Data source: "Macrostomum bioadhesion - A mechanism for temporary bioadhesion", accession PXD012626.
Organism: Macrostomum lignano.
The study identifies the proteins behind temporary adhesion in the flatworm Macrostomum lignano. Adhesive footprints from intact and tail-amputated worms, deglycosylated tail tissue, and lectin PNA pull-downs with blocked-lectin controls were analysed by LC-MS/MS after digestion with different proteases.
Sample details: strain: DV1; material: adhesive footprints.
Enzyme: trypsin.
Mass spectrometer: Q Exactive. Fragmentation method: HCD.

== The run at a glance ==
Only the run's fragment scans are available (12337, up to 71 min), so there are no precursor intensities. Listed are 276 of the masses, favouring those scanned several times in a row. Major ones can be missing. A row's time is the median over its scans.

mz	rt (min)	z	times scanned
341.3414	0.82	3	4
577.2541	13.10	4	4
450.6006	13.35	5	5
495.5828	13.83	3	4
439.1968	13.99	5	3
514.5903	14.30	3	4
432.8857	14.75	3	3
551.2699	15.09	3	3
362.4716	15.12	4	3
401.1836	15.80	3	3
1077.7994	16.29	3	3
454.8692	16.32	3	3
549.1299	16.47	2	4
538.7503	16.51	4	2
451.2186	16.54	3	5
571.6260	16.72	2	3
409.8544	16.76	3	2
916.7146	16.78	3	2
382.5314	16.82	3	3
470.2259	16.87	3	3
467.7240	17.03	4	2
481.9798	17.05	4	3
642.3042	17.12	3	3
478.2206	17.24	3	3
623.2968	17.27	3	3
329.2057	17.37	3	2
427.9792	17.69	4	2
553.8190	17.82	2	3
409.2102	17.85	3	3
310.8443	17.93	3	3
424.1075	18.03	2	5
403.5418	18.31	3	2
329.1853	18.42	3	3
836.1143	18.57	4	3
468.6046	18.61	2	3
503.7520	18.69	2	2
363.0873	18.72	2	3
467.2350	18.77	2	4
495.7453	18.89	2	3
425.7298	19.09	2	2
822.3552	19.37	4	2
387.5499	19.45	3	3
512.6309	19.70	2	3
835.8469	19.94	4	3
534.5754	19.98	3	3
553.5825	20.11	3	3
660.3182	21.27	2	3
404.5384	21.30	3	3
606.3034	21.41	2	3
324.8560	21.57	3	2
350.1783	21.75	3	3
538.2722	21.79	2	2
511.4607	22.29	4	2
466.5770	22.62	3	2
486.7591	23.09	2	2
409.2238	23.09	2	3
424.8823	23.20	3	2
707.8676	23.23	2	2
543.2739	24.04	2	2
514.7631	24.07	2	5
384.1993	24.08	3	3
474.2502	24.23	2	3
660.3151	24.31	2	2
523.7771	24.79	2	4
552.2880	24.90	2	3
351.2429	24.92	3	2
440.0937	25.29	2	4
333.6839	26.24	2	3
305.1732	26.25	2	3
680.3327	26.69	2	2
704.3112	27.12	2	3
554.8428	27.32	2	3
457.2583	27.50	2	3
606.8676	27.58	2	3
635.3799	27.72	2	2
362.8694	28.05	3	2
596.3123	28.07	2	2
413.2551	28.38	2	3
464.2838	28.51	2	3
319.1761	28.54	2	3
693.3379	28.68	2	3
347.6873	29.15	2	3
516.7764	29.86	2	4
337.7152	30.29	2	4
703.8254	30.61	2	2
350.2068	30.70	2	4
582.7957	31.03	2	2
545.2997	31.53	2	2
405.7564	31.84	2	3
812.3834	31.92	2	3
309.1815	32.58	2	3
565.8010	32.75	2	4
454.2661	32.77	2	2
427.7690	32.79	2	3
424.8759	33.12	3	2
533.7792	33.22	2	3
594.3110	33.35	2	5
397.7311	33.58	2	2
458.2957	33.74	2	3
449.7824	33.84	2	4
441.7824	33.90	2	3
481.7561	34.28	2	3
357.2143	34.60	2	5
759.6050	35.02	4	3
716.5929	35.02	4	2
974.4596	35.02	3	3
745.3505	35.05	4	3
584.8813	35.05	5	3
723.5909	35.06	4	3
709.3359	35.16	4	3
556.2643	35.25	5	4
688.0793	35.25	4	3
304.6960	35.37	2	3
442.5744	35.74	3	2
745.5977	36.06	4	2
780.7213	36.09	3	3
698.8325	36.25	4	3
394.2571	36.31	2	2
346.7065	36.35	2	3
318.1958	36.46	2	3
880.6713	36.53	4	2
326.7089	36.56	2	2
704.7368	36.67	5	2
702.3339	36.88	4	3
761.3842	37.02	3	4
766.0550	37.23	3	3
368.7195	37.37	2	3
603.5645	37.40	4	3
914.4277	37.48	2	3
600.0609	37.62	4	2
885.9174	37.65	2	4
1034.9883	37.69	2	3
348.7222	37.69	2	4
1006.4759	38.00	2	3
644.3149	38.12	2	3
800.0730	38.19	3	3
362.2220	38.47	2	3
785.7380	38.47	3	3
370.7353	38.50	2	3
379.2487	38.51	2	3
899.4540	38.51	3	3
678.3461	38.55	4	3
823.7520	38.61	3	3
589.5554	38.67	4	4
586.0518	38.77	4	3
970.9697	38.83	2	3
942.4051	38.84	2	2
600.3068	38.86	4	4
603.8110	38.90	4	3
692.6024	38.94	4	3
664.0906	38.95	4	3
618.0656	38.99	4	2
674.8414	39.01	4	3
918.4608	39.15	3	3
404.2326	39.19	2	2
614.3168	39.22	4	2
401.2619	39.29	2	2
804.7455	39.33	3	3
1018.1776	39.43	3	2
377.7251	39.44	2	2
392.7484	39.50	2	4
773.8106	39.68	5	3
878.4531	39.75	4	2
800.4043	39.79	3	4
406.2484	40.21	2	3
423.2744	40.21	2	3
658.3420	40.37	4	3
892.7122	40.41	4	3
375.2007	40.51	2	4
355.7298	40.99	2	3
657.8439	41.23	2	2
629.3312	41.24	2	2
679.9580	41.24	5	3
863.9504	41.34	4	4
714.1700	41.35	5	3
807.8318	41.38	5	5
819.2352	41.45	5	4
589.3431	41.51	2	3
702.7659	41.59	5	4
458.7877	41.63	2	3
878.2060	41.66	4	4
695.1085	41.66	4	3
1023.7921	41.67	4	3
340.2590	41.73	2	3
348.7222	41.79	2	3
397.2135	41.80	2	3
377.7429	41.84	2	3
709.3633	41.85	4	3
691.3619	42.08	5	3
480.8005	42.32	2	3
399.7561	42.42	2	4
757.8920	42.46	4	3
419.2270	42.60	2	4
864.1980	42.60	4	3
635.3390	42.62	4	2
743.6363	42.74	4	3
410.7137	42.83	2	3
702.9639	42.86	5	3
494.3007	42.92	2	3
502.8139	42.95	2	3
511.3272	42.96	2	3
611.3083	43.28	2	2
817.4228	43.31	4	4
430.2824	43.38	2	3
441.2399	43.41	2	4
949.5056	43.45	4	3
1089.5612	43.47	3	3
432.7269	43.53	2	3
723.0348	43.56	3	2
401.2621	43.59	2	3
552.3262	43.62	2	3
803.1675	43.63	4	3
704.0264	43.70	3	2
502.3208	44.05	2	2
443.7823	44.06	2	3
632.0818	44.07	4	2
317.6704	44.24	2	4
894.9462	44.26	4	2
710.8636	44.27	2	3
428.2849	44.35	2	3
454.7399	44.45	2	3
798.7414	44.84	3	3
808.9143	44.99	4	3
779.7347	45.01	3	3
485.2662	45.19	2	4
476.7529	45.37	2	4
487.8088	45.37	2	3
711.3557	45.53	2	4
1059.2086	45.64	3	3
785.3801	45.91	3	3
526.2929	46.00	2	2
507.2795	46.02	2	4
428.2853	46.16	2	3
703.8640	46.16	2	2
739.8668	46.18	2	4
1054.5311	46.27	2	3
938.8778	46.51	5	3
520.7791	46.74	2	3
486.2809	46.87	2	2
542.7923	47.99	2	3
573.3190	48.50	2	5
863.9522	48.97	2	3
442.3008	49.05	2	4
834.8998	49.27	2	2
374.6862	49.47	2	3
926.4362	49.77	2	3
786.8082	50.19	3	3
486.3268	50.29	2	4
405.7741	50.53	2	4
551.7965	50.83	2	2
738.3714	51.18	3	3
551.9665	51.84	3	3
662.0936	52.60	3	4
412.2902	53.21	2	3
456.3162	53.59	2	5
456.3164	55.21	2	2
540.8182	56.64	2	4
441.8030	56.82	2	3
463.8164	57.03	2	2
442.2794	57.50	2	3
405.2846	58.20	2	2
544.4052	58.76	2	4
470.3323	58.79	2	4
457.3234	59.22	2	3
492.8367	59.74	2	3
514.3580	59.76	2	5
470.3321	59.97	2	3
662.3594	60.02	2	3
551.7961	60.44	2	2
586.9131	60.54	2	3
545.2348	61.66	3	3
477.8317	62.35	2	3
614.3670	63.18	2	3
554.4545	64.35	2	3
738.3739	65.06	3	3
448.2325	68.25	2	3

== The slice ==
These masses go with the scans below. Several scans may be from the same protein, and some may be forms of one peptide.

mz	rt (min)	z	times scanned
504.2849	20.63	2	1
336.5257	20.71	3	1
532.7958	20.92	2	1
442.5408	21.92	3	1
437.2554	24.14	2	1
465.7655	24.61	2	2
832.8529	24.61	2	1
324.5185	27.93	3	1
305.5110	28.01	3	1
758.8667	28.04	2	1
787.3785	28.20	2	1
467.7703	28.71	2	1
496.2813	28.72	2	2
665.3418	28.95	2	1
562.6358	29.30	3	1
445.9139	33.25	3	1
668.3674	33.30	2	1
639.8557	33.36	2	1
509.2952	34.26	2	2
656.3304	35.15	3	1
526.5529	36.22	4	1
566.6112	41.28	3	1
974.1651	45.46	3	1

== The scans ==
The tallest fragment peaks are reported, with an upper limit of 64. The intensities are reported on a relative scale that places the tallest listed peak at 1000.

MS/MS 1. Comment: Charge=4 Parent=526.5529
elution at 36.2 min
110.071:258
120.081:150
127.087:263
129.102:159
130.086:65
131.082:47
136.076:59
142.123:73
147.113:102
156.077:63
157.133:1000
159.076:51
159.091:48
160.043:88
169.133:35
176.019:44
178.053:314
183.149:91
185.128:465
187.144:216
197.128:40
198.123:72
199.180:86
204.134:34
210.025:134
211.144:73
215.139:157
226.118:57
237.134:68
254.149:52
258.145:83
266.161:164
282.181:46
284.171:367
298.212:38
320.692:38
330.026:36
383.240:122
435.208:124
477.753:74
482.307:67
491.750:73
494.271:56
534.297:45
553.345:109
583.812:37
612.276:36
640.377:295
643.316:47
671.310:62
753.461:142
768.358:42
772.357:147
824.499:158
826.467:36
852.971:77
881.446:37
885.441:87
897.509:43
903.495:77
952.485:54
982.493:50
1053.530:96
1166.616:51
Suggested sequence: ALITGVNRDEPLALSAVVHK (0.99)
Identified fragments:
  157.133 a2
  185.128 b2
  284.171 y2
  640.377 y6
  110.071 immonium H
  187.144 int. IT-28
  266.161 y2-18
  129.102 y1-18
  824.499 y8
  215.139 int. IT
  753.461 y7
  383.240 y3
  553.345 y5
  147.113 y1
  183.149 int. PL-28
  258.145 int. TGV
  852.971 y16^2
  903.495 y17^2
  211.144 int. PL
  237.134 int. VH
  482.307 y4
  130.086 y1-17
  1166.616 b11
  159.076 int. TG
  131.082 int. TG-28
  282.181 int. PLA
  197.128 int. IT-18
  298.212 b3
  320.692 y6^2
  583.812 b11^2

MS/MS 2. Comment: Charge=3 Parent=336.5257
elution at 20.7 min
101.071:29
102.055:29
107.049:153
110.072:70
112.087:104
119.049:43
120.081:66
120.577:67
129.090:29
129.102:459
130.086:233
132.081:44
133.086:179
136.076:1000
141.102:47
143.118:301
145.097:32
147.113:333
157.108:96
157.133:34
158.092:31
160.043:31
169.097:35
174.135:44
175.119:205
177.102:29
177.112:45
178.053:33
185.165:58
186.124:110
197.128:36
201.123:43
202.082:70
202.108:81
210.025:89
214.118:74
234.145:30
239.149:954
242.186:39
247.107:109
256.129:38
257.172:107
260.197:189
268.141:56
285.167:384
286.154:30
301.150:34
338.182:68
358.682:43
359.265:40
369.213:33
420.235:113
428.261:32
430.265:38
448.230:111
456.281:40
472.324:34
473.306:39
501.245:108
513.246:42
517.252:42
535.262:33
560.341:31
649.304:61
Suggested sequence: RQYSNVLK (0.99)
Identified fragments:
  136.076 immonium Y
  129.102 y1-18
  285.167 b2
  147.113 y1
  130.086 y1-17
  260.197 y2
  420.235 a3
  448.230 b3
  257.172 a2
  112.087 immonium R-17
  649.304 b5
  268.141 b2-17
  517.252 b4-18
  456.281 y4-17
  359.265 y3
  473.306 y4
  242.186 y2-18
  301.150 int. SNV
  535.262 b4
  560.341 y5
  101.071 immonium Q

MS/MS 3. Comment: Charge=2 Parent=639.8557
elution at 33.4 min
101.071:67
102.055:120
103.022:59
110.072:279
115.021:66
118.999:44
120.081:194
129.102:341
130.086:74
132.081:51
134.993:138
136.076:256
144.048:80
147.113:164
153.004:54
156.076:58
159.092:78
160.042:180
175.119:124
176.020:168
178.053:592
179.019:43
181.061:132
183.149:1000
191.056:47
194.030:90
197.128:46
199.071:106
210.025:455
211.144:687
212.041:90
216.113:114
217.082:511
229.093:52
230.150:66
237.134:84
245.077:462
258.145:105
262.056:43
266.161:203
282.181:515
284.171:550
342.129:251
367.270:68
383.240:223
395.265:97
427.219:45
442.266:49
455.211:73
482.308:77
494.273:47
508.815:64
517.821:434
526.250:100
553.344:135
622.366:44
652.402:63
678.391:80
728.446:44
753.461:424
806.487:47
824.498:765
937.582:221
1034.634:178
Compared with scan 1, the neutral mass is about 824.49 Da lighter. Recurring here: scan 1's y1, y2, y3, y4, y5, y7 and y8. Moved by the same mass: that scan's b11 to 342.129 (b3 here).
Suggested sequence: DEPLALSAVVHK (0.99)
Identified fragments:
  183.149 int. PL-28
  824.498 y8
  211.144 int. PL
  284.171 y2
  282.181 int. PLA
  217.082 a2
  245.077 b2
  517.821 y10^2
  753.461 y7
  129.102 y1-18
  110.072 immonium H
  342.129 b3
  383.240 y3
  937.582 y9
  266.161 y2-18
  1034.634 y10
  147.113 y1
  553.344 y5
  102.055 immonium E
  258.145 int. SAV
  526.250 b5
  395.265 int. PLAL
  237.134 int. VH
  482.308 y4
  130.086 y1-17
  455.211 b4
  508.815 y10-18^2
  806.487 y8-18
  427.219 a4
  622.366 y6-18

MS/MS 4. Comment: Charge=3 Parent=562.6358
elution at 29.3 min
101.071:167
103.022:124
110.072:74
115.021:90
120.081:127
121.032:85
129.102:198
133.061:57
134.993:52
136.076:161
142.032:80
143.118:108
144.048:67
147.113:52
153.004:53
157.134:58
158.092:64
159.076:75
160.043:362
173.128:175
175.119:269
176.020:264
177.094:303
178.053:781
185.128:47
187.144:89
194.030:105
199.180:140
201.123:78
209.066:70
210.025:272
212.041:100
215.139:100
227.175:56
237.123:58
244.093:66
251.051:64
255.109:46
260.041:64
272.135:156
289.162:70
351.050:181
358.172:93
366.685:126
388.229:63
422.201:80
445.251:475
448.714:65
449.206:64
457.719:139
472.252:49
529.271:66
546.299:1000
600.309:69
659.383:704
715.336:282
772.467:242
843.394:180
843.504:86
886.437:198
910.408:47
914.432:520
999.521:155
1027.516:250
Suggested sequence: SLRDQDQALITGVNR (0.99)
Identified fragments:
  546.299 y5
  659.383 y6
  914.432 b8
  445.251 y4
  715.336 b6
  175.119 y1
  1027.516 b9
  772.467 y7
  886.437 a8
  843.394 b7
  173.128 a2
  101.071 immonium Q
  272.135 y2-17
  999.521 a9
  199.180 int. LI-28
  457.719 b8^2
  215.139 int. IT
  358.172 b6^2
  187.144 int. IT-28
  843.504 y8
  422.201 b7^2
  201.123 b2
  159.076 int. TG
  289.162 y2
  600.309 b5
  244.093 int. DQ
  529.271 y5-17
  448.714 b8-18^2
  158.092 y1-17
  449.206 b8-17^2
  388.229 y3
  157.134 int. AL-28
  227.175 int. LI
  472.252 b4
  185.128 int. AL

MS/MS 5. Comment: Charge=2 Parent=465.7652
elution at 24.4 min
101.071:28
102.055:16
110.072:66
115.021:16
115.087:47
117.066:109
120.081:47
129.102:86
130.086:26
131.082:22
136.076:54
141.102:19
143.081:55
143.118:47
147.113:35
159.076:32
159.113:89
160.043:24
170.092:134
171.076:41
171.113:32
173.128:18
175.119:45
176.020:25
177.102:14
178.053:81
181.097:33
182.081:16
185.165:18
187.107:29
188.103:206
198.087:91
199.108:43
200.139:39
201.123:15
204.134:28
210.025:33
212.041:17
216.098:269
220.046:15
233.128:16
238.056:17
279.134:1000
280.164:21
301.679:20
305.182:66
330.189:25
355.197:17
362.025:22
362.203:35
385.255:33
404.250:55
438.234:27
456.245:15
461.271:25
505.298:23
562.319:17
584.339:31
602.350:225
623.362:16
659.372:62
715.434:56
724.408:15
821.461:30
Suggested sequence: (+57.02)-SAIPTVGTK (0.70)
Identified fragments:
  216.098 b2
  602.350 y6
  188.103 a2
  117.066 a1
  198.087 b2-18
  129.102 y1-18
  305.182 y3
  715.434 y7
  404.250 y4
  147.113 y1
  584.339 y6-18
  130.086 y1-17
  505.298 y5
  301.679 y6^2
  355.197 int. PTVG
  456.245 int. PTVGT

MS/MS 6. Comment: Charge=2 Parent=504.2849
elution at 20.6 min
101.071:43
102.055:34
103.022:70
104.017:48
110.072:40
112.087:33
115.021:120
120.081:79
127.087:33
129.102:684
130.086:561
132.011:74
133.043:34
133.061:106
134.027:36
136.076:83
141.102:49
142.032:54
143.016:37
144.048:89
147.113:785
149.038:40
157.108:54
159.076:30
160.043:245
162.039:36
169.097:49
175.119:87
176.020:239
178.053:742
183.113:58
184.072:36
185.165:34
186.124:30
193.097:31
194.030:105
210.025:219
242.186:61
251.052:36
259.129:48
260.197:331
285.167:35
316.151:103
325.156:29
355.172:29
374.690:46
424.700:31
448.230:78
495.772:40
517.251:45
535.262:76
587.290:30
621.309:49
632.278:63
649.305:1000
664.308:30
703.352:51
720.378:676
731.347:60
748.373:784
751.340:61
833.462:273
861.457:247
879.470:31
Same neutral mass as scan 2, at another charge and at about the same time. Shared peaks include scan 2's b2, b3, b4, b5, y1 and y2.
Suggested sequence: RQYSNVLK (0.99)
Identified fragments:
  649.305 b5
  147.113 y1
  748.373 b6
  129.102 y1-18
  720.378 a6
  130.086 y1-17
  260.197 y2
  833.462 a7
  861.457 b7
  316.151 b5-18^2
  136.076 immonium Y
  448.230 b3
  535.262 b4
  632.278 b5-17
  242.186 y2-18
  731.347 b6-17
  621.309 a5
  259.129 b4-18^2
  374.690 b6^2
  517.251 b4-18
  101.071 immonium Q
  495.772 precursor-17^2
  285.167 b2
  112.087 immonium R-17
  325.156 b5^2

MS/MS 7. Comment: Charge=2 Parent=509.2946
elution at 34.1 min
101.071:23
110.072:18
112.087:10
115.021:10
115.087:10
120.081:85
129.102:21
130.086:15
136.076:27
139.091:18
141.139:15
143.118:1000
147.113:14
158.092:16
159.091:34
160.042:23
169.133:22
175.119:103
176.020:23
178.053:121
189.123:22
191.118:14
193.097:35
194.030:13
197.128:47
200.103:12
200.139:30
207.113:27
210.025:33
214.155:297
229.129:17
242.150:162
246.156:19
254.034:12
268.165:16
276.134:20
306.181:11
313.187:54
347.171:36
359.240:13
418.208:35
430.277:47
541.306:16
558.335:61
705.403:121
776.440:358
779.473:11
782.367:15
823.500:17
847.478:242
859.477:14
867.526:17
Suggested sequence: (+57.02)-IAAFQALAR (0.85)
Identified fragments:
  143.118 a1
  776.440 y7
  214.155 a2
  847.478 y8
  242.150 b2
  705.403 y6
  175.119 y1
  120.081 immonium F
  558.335 y5
  313.187 b3
  430.277 y4
  347.171 int. AFQ
  418.208 int. AAFQ
  101.071 immonium Q
  276.134 int. FQ
  246.156 y2
  229.129 y2-17
  541.306 y5-17
  158.092 y1-17
  359.240 y3
  200.103 int. QA
  112.087 immonium R-17

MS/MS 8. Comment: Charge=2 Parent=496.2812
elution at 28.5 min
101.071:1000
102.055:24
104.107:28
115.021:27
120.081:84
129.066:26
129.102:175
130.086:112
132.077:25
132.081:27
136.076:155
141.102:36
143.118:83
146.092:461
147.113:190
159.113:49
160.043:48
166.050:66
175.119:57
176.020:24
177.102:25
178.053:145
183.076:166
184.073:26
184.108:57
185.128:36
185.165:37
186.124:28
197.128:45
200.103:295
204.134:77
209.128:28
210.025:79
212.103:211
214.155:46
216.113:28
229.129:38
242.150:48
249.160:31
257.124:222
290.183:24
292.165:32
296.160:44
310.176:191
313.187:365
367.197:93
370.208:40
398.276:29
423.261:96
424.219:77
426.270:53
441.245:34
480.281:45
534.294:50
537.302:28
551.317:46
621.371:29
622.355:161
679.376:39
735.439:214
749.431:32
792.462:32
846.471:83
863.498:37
Suggested sequence: (+57.02)-AQLAQLYK (0.90)
Identified fragments:
  101.071 a1
  313.187 int. QLA
  200.103 int. AQ
  257.124 b2
  735.439 y6
  310.176 y2
  147.113 y1
  129.102 y1-18
  622.355 y5
  136.076 immonium Y
  130.086 y1-17
  423.261 y3
  846.471 y7-17
  424.219 b4-17
  426.270 int. LAQL
  534.294 y4-17
  242.150 int. QL
  214.155 int. QL-28
  551.317 y4
  370.208 b3
  229.129 a2
  863.498 y7
  185.128 int. LA
  441.245 b4
  292.165 y2-18
  129.066 b1

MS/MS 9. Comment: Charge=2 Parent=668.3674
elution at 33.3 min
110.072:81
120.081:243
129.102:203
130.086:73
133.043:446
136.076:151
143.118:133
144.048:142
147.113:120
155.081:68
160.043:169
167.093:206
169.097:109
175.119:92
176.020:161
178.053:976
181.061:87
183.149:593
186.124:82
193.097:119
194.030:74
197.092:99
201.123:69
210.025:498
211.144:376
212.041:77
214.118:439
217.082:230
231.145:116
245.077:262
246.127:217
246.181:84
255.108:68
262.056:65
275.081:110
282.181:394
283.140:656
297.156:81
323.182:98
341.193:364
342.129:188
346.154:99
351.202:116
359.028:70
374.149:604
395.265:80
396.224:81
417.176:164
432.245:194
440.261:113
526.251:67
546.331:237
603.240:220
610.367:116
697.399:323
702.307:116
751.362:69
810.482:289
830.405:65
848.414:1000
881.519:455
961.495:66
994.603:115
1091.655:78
Against scan 3, the neutral mass is about 57.02 Da heavier. The peaks in common include scan 3's b2, b3, b5 and y1. Moved by the same mass: scan 3's y2 to 341.193, y3 to 440.261, y5 to 610.367, y7 to 810.482, y8 to 881.519.
Suggested sequence: DEPLALSAVVH(+57.02)K (0.90)
Identified fragments:
  881.519 y8
  282.181 int. PLA
  341.193 y2
  697.399 y6
  810.482 y7
  245.077 b2
  546.331 y10^2
  217.082 a2
  129.102 y1-18
  342.129 b3
  147.113 y1
  610.367 y5
  994.603 y9
  440.261 y3
  323.182 y2-18
  110.072 immonium H
  395.265 int. PLAL
  1091.655 y10
  130.086 y1-17
  526.251 b5

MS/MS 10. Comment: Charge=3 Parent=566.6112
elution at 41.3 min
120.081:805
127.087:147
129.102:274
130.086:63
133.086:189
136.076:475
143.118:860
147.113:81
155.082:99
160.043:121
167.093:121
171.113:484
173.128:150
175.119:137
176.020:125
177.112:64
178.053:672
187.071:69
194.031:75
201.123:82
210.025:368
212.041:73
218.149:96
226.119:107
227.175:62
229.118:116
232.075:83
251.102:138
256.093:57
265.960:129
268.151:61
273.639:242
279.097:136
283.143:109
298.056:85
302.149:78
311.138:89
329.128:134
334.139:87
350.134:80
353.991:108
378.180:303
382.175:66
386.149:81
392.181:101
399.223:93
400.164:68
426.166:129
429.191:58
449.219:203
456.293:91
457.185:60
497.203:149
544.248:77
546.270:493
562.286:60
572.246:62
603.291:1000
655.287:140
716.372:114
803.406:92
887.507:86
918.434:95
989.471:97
Suggested sequence: AVIDYFADSLGPAC(+57.02)AK (0.99)
Identified fragments:
  603.291 y6
  143.118 a2
  120.081 immonium F
  546.270 y5
  171.113 b2
  136.076 immonium Y
  378.180 y3
  129.102 y1-18
  273.639 y5^2
  449.219 y4
  497.203 int. DYFA
  127.087 int. GP-28
  251.102 int. DY-28
  279.097 int. DY
  329.128 int. PAC(+57.02)
  426.166 int. DYF
  229.118 int. ID
  716.372 y7
  283.143 int. YF-28
  226.119 int. GPA
  392.181 int. IDY
  155.082 int. GP
  989.471 y10
  218.149 y2
  918.434 y9
  399.223 b4
  803.406 y8
  311.138 int. YF
  334.139 int. FAD
  232.075 int. AC(+57.02)
  201.123 y2-17
  386.149 int. GPAC(+57.02)
  147.113 y1
  302.149 y6^2
  187.071 int. AD
  400.164 int. PAC(+57.02)A
  382.175 int. YFA
  130.086 y1-17
  562.286 b5

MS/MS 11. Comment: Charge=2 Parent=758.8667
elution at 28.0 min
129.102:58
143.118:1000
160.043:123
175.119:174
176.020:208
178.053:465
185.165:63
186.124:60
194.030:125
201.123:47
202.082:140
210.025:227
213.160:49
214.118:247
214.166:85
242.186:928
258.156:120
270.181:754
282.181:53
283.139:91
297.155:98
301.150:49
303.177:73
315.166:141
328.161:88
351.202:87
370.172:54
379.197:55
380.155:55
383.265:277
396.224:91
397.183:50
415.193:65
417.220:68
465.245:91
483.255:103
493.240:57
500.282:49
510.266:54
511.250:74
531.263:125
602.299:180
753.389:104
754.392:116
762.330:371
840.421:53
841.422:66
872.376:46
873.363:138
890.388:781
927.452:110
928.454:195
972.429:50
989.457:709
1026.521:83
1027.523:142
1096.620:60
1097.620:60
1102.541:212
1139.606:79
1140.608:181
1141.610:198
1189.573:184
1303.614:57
Suggested sequence: GGVNSLVQC(+57.02)ANNQR (0.99)
Identified fragments:
  890.388 y7
  989.457 y8
  762.330 y6
  214.118 b3
  1102.541 y9
  1189.573 y10
  602.299 y5
  175.119 y1
  315.166 int. NSL
  873.363 y7-17
  531.263 y4
  297.155 int. NSL-18
  283.139 int. VNS-18
  328.161 b4
  511.250 b6-17
  303.177 y2
  417.220 y3
  415.193 b5
  186.124 a3
  1303.614 y11
  510.266 b6-18
  972.429 y8-17
  397.183 b5-18
  301.150 int. VNS

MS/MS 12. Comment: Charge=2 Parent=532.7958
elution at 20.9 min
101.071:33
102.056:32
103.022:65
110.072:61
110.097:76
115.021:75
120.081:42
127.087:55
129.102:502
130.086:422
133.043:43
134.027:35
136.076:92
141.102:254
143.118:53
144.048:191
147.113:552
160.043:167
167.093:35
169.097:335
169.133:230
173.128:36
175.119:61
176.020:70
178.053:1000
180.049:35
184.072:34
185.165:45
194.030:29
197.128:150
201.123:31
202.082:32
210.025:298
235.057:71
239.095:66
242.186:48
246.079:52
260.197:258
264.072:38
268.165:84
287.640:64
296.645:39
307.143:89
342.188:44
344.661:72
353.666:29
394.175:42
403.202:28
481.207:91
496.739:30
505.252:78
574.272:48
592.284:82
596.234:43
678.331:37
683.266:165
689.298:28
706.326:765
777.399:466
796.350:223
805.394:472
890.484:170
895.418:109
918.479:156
Relative to scan 2, this peptide measures about 57.02 Da heavier. Recurring here: that scan's y1 and y2. Shifted by that mass: that scan's b2 to 342.188, b3 to 505.252, b4 to 592.284, b5 to 706.326.
Suggested sequence: (+57.02)-RQYSNVLK (0.60)
Identified fragments:
  706.326 b5
  147.113 y1
  129.102 y1-18
  805.394 b6
  777.399 a6
  130.086 y1-17
  260.197 y2
  890.484 a7
  918.479 b7
  136.076 immonium Y
  592.284 b4
  505.252 b3
  344.661 b5-18^2
  287.640 b4-18^2
  242.186 y2-18
  574.272 b4-18
  342.188 b2
  296.645 b4^2
  678.331 a5
  101.071 immonium Q
  353.666 b5^2
  689.298 b5-17
  403.202 b6^2

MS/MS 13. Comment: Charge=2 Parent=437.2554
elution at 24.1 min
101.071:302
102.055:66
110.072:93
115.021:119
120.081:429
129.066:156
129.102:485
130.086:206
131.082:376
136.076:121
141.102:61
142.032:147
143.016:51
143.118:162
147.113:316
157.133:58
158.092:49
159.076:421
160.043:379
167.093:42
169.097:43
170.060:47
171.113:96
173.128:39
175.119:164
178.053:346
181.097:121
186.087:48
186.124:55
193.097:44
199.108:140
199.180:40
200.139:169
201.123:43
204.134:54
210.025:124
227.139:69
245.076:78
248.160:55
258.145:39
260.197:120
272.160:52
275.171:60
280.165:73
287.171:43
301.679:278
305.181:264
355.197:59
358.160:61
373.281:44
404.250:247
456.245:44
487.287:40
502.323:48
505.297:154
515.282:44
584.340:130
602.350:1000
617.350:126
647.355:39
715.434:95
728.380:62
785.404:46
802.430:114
Suggested sequence: SAIPTVGTK (0.99)
Identified fragments:
  602.350 y6
  129.102 y1-18
  159.076 b2
  131.082 a2
  147.113 y1
  301.679 y6^2
  305.181 y3
  404.250 y4
  130.086 y1-17
  505.297 y5
  199.108 int. PT
  584.340 y6-18
  181.097 int. PT-18
  171.113 int. PT-28
  715.434 y7
  355.197 int. PTVG
  248.160 y2
  272.160 b3
  456.245 int. PTVGT
  201.123 int. TV
  287.171 y3-18
  487.287 y5-18
  258.145 int. TVG
  173.128 int. TV-28

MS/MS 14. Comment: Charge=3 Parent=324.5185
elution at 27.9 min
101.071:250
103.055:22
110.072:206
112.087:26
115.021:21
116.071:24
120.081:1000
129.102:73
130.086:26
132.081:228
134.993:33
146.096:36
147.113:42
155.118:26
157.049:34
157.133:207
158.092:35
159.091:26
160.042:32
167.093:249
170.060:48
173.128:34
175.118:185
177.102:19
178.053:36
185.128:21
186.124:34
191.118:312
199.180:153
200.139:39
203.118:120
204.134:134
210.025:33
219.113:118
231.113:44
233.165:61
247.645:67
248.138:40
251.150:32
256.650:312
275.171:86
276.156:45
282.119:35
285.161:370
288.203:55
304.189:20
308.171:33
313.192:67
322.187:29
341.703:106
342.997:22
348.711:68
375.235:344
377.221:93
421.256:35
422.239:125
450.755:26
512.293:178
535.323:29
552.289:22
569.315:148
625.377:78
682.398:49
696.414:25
Suggested sequence: AFALH(+57.02)SLR (0.75)
Identified fragments:
  120.081 immonium F
  285.161 y4^2
  375.235 y3
  191.118 a2
  157.133 int. AL-28
  110.072 immonium H
  175.118 y1
  569.315 y4
  219.113 b2
  341.703 y5^2
  377.221 y6^2
  288.203 y2
  682.398 y5
  276.156 y4-18^2
  282.119 int. H(+57.02)S
  158.092 y1-17
  308.171 int. LH(+57.02)
  450.755 y7^2
  112.087 immonium R-17
  552.289 y4-17
  185.128 int. AL

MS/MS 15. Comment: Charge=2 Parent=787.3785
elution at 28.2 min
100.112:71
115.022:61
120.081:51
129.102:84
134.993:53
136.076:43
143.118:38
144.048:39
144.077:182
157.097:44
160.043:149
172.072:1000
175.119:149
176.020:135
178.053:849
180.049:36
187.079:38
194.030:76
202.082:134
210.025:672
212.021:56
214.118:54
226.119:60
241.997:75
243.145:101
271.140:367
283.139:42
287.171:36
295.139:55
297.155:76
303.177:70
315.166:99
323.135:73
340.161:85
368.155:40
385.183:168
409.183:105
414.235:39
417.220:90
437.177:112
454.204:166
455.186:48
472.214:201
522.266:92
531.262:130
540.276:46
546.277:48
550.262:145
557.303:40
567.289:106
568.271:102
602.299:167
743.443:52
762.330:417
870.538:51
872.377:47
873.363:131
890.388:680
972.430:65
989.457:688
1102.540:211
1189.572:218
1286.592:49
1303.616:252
Relative to scan 11, the neutral mass is about 57.02 Da heavier. Shared peaks include scan 11's y4, y5, y6, y7, y8, y9, y10 and y11. Shifted by that mass: scan 11's b3 to 271.140, b4 to 385.183, b5 to 472.214.
Suggested sequence: (+57.02)-GGVNSLVQC(+57.02)ANNQR (0.70)
Identified fragments:
  172.072 b2
  989.457 y8
  890.388 y7
  762.330 y6
  271.140 b3
  1303.616 y11
  1189.572 y10
  1102.540 y9
  472.214 b5
  144.077 a2
  385.183 b4
  602.299 y5
  454.204 b5-18
  175.119 y1
  202.082 int. NS
  873.363 y7-17
  531.262 y4
  567.289 b6-18
  568.271 b6-17
  243.145 a3
  315.166 int. NSL
  417.220 y3
  129.102 int. GV-28
  297.155 int. NSL-18
  303.177 y2
  972.430 y8-17
  214.118 int. VN
  1286.592 y11-17
  455.186 b5-17
  157.097 int. GV
  368.155 b4-17
  414.235 int. VNSL

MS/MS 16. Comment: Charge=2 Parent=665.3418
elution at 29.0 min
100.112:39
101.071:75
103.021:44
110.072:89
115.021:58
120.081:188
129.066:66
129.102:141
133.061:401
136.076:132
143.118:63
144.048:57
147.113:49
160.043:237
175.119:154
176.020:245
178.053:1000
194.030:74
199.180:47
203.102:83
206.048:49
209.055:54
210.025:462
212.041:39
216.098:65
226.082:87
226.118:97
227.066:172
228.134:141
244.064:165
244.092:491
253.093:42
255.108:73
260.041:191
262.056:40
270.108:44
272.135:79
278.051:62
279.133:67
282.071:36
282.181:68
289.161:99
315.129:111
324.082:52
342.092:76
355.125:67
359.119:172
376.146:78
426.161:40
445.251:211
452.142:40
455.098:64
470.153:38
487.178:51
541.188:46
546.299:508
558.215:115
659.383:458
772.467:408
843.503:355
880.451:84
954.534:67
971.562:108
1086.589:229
Compared with scan 4, this peptide measures about 356.22 Da lighter. Shared peaks include that scan's y1, y2, y4, y5, y6, y7 and y8. Moved by the same mass: that scan's b5 to 244.092 (b2 here), b6 to 359.119 (b3 here), b7 to 487.178 (b4 here), b8 to 558.215 (b5 here).
Suggested sequence: DQDQALITGVNR (0.99)
Identified fragments:
  546.299 y5
  244.092 b2
  659.383 y6
  772.467 y7
  843.503 y8
  1086.589 y10
  445.251 y4
  359.119 b3
  227.066 b2-17
  175.119 y1
  558.215 b5
  315.129 int. DQA
  971.562 y9
  289.161 y2
  226.082 b2-18
  272.135 y2-17
  342.092 b3-17
  101.071 immonium Q
  954.534 y9-17
  216.098 a2
  487.178 b4
  541.188 b5-17
  470.153 b4-17

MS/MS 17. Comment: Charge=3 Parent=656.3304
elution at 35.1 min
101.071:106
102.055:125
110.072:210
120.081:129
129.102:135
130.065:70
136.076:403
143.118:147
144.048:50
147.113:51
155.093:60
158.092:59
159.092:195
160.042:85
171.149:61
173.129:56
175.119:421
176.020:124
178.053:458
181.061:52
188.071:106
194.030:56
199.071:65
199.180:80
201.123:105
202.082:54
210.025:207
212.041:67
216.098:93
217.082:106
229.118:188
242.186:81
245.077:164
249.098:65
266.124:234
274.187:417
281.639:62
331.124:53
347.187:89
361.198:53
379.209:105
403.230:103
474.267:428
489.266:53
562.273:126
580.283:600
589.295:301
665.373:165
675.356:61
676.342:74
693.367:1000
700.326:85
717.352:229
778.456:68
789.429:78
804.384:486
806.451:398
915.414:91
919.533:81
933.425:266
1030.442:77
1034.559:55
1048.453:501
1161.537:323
Suggested sequence: HQLSNLLLDESQDAEVR (0.99)
Identified fragments:
  693.367 b6
  580.283 b5
  1048.453 y9
  804.384 y7
  474.267 y4
  175.119 y1
  274.187 y2
  806.451 b7
  1161.537 y10
  589.295 y5
  933.425 y8
  266.124 b2
  717.352 y6
  110.072 immonium H
  229.118 int. LD
  665.373 a6
  245.077 int. DE
  562.273 b5-18
  102.055 immonium E
  101.071 immonium Q
  217.082 int. ES
  379.209 b3
  201.123 int. LS
  403.230 y3
  216.098 int. SQ
  915.414 y8-18
  347.187 b6^2
  700.326 y6-17
  919.533 b8
  789.429 b7-17
  1030.442 y9-18
  676.342 b6-17
  778.456 a7
  249.098 b2-17
  199.071 int. ES-18
  281.639 b5-18^2
  675.356 b6-18
  158.092 y1-17
  173.129 int. LS-28
  1034.559 b9
  202.082 int. SN
  361.198 b3-18
  331.124 int. SQD

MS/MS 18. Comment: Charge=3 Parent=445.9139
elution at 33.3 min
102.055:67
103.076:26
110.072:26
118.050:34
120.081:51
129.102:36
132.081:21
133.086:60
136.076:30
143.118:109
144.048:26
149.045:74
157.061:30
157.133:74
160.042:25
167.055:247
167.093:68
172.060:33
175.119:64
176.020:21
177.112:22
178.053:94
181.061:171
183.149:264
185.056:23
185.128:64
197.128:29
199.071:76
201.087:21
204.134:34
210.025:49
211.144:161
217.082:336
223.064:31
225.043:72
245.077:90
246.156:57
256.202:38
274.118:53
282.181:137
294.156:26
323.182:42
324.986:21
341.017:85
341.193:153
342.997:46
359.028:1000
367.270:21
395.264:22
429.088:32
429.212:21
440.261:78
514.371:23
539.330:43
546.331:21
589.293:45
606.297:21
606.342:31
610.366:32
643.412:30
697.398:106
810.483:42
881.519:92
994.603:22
Same neutral mass as scan 9, at another charge and at about the same time. The peaks in common include scan 9's y2, y3, y5, y6, y7, y8, y9 and y10^2.
Suggested sequence: DEPLALSAVVH(+57.02)K (0.70); else DEPLALSAVVHK(+57.02) (0.05)
Localization is not certain.
Identified fragments for the first candidate:
  217.082 a2
  341.193 y2
  282.181 int. PLA
  697.398 y6
  881.519 y8
  245.077 b2
  440.261 y3
  102.055 immonium E
  539.330 y4
  810.483 y7
  323.182 y2-18
  129.102 y1-18
  610.366 y5
  110.072 immonium H
  994.603 y9
  395.264 int. PLAL
  546.331 y10^2

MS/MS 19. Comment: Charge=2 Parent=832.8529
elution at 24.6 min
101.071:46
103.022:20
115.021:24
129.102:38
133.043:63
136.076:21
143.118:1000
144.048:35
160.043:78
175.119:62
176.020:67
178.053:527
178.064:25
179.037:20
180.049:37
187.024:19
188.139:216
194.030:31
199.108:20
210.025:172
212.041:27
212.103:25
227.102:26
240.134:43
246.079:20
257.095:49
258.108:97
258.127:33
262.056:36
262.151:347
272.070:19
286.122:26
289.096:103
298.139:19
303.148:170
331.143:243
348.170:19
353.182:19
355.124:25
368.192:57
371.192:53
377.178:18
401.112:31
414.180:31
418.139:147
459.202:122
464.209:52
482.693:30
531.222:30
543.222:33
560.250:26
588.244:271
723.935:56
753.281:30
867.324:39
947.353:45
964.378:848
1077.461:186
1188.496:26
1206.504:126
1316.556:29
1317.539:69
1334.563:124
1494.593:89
Suggested sequence: (+57.02)-IC(+57.02)QELPNC(+57.02)ESDSR (0.85)
Identified fragments:
  143.118 a1
  964.378 y8
  262.151 y2
  588.244 b4
  331.143 b2
  1077.461 y9
  303.148 a2
  418.139 int. C(+57.02)QE
  1206.504 y10
  1334.563 y11
  459.202 b3
  289.096 int. C(+57.02)Q
  258.108 int. QE
  1494.593 y12
  1317.539 y11-17
  133.043 immonium C(cam)
  175.119 y1
  371.192 int. QEL
  464.209 y4
  101.071 immonium Q
  947.353 y8-17
  867.324 y7
  531.222 int. C(+57.02)QEL
  482.693 y8^2
  753.281 y6
  1316.556 y11-18
  1188.496 y10-18
  560.250 a4
  212.103 int. PN
  353.182 int. QEL-18
  377.178 y3

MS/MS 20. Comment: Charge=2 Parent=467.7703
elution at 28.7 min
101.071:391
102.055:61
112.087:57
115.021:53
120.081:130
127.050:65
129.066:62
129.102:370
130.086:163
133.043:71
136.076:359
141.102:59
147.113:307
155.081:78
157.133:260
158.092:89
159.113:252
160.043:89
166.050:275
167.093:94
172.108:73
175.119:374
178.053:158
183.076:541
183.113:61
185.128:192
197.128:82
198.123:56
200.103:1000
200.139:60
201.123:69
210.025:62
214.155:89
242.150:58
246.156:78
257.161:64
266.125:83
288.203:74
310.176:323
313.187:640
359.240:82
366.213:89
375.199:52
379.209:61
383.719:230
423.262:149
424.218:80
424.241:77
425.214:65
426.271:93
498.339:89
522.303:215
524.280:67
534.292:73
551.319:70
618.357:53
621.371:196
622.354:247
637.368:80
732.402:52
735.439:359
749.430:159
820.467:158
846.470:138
Relative to scan 8, this peptide measures about 57.02 Da lighter. Recurring here: that scan's y1, y2, y3, y4, y5 and y6. Shifted by that mass: scan 8's b2 to 200.103, b3 to 313.187.
Suggested sequence: AQLAQLYK (0.99)
Identified fragments:
  200.103 b2
  313.187 b3
  183.076 b2-17
  101.071 immonium Q
  129.102 y1-18
  735.439 y6
  136.076 immonium Y
  310.176 y2
  147.113 y1
  157.133 int. LA-28
  622.354 y5
  185.128 int. LA
  130.086 y1-17
  423.262 y3
  846.470 y7-17
  426.271 int. LAQL
  214.155 int. QL-28
  366.213 b4-18
  172.108 a2
  534.292 y4-17
  551.319 y4
  242.150 int. QL

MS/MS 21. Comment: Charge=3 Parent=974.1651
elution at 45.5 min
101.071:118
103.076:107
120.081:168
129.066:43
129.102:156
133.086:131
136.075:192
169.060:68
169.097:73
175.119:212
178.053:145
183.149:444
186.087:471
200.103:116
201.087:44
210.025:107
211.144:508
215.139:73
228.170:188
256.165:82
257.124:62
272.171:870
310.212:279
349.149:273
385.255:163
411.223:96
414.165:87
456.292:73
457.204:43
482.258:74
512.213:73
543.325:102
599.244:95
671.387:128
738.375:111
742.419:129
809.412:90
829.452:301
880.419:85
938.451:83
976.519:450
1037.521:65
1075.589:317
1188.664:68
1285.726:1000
Suggested sequence: GQYYSPALEAGAQAEVPIVFSAQSAIPR (0.99)
Identified fragments:
  1285.726 y12
  272.171 y2
  211.144 int. PI
  186.087 b2
  976.519 y9
  183.149 int. PI-28
  1075.589 y10
  829.452 y8
  310.212 int. VPI
  349.149 b3
  175.119 y1
  136.075 immonium Y
  120.081 immonium F
  385.255 y3
  742.419 y7
  671.387 y6
  101.071 immonium Q
  200.103 int. AQ
  543.325 y5
  411.223 int. PALE
  599.244 b5
  414.165 int. YYS
  880.419 b8
  482.258 int. PALEA
  456.292 y4
  169.097 int. PA
  512.213 b4
  1188.664 y11
  169.060 b2-17
  257.124 int. GAQ
  201.087 int. EA
  129.066 int. AG

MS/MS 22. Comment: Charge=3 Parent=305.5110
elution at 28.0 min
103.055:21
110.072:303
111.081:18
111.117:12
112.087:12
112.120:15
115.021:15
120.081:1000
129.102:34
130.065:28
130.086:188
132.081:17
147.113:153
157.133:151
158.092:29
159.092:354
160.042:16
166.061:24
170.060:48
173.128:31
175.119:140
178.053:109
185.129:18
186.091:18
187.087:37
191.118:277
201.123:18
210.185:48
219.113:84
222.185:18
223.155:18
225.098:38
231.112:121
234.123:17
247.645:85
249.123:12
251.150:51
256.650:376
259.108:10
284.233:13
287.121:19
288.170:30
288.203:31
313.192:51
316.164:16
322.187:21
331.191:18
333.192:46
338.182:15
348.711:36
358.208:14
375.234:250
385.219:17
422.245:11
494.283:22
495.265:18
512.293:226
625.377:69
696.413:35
Suggested sequence: AFALHSLR (0.99)
Identified fragments:
  120.081 immonium F
  256.650 y4^2
  110.072 immonium H
  191.118 a2
  375.234 y3
  512.293 y4
  157.133 int. AL-28
  175.119 y1
  247.645 y4-18^2
  219.113 b2
  625.377 y5
  251.150 int. LH
  313.192 y5^2
  225.098 int. HS
  348.711 y6^2
  696.413 y6
  288.203 y2
  173.128 int. SL-28
  158.092 y1-17
  494.283 y4-18
  322.187 int. ALH
  185.129 int. AL
  495.265 y4-17
  201.123 int. SL
  223.155 int. LH-28
  385.219 b4-18
  338.182 int. LHS
  358.208 y3-17
  112.087 immonium R-17
  422.245 y7^2

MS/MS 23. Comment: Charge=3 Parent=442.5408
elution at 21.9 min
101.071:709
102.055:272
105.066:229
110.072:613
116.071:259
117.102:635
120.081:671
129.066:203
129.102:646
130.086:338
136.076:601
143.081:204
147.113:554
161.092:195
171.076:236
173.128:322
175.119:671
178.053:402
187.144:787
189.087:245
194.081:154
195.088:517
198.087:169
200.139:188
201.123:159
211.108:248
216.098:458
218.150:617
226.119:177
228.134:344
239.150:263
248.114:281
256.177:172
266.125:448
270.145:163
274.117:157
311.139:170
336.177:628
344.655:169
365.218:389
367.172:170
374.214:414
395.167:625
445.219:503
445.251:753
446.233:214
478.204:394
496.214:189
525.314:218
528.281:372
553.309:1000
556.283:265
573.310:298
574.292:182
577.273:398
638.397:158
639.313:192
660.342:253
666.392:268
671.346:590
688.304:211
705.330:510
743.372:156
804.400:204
Suggested sequence: HGAETSSQYFAK (0.99)
Identified fragments:
  101.071 immonium Q
  120.081 immonium F
  129.102 y1-18
  395.167 b4
  218.150 y2
  110.072 immonium H
  136.076 immonium Y
  147.113 y1
  195.088 b2
  266.125 b3
  478.204 b5-18
  365.218 y3
  528.281 y4
  130.086 y1-17
  248.114 b3-18
  102.055 immonium E
  639.313 y5-17
  496.214 b5
  200.139 y2-18
  367.172 a4
  198.087 b4^2
  201.123 y2-17
  743.372 y6

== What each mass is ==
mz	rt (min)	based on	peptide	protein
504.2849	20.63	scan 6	RQYSNVLK	VWFD domain-containing protein (A0A1I8GGF5)
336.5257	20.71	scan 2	RQYSNVLK	VWFD domain-containing protein (A0A1I8GGF5)
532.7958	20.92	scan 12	(+57.02)-RQYSNVLK (uncertain)	VWFD domain-containing protein (A0A1I8GGF5), if the peptide is right
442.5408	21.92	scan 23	HGAETSSQYFAK	VWFD domain-containing protein (A0A1I8GGF5)
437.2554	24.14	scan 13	SAIPTVGTK	VWFD domain-containing protein (A0A1I8GGF5)
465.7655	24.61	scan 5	(+57.02)-SAIPTVGTK (uncertain)	VWFD domain-containing protein (A0A1I8GGF5), if the peptide is right
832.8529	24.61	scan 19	(+57.02)-IC(+57.02)QELPNC(+57.02)ESDSR	VWFD domain-containing protein (A0A1I8GGF5)
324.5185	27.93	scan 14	AFALH(+57.02)SLR (uncertain)	VWFD domain-containing protein (A0A1I8GGF5), if the peptide is right
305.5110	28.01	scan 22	AFALHSLR	VWFD domain-containing protein (A0A1I8GGF5)
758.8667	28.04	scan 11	GGVNSLVQC(+57.02)ANNQR	VWFD domain-containing protein (A0A1I8GGF5)
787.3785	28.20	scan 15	(+57.02)-GGVNSLVQC(+57.02)ANNQR (uncertain)	VWFD domain-containing protein (A0A1I8GGF5), if the peptide is right
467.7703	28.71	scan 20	AQLAQLYK	VWFD domain-containing protein (A0A1I8GGF5)
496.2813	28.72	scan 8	(+57.02)-AQLAQLYK	VWFD domain-containing protein (A0A1I8GGF5)
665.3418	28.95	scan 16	DQDQALITGVNR	VWFD domain-containing protein (A0A1I8GGF5)
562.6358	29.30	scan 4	SLRDQDQALITGVNR	VWFD domain-containing protein (A0A1I8GGF5)
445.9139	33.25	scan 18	DEPLALSAVVH(+57.02)K (uncertain)	VWFD domain-containing protein (A0A1I8GGF5), if the peptide is right
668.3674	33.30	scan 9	DEPLALSAVVH(+57.02)K	VWFD domain-containing protein (A0A1I8GGF5)
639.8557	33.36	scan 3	DEPLALSAVVHK	VWFD domain-containing protein (A0A1I8GGF5)
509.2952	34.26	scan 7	(+57.02)-IAAFQALAR	VWFD domain-containing protein (A0A1I8GGF5)
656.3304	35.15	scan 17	HQLSNLLLDESQDAEVR	VWFD domain-containing protein (A0A1I8GGF5)
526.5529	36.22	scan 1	ALITGVNRDEPLALSAVVHK	VWFD domain-containing protein (A0A1I8GGF5)
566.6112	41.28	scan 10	AVIDYFADSLGPAC(+57.02)AK	VWFD domain-containing protein (A0A1I8GGF5)
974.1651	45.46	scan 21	GQYYSPALEAGAQAEVPIVFSAQSAIPR	VWFD domain-containing protein (A0A1I8GGF5)

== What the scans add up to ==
- Scans 1, 2, 3, 4, 6, 7, 8, 9, 10, 11, 13, 16, 17, 19, 20, 21, 22 and 23: 15 peptides of VWFD domain-containing protein (A0A1I8GGF5). These scans cover residues 328-339, 378-385, 405-413, 461-500, 503-518, 542-555, 562-569, 580-605 and 669-704 of its 3924 residues. Scans 5, 12, 14, 15 and 18 may belong here too.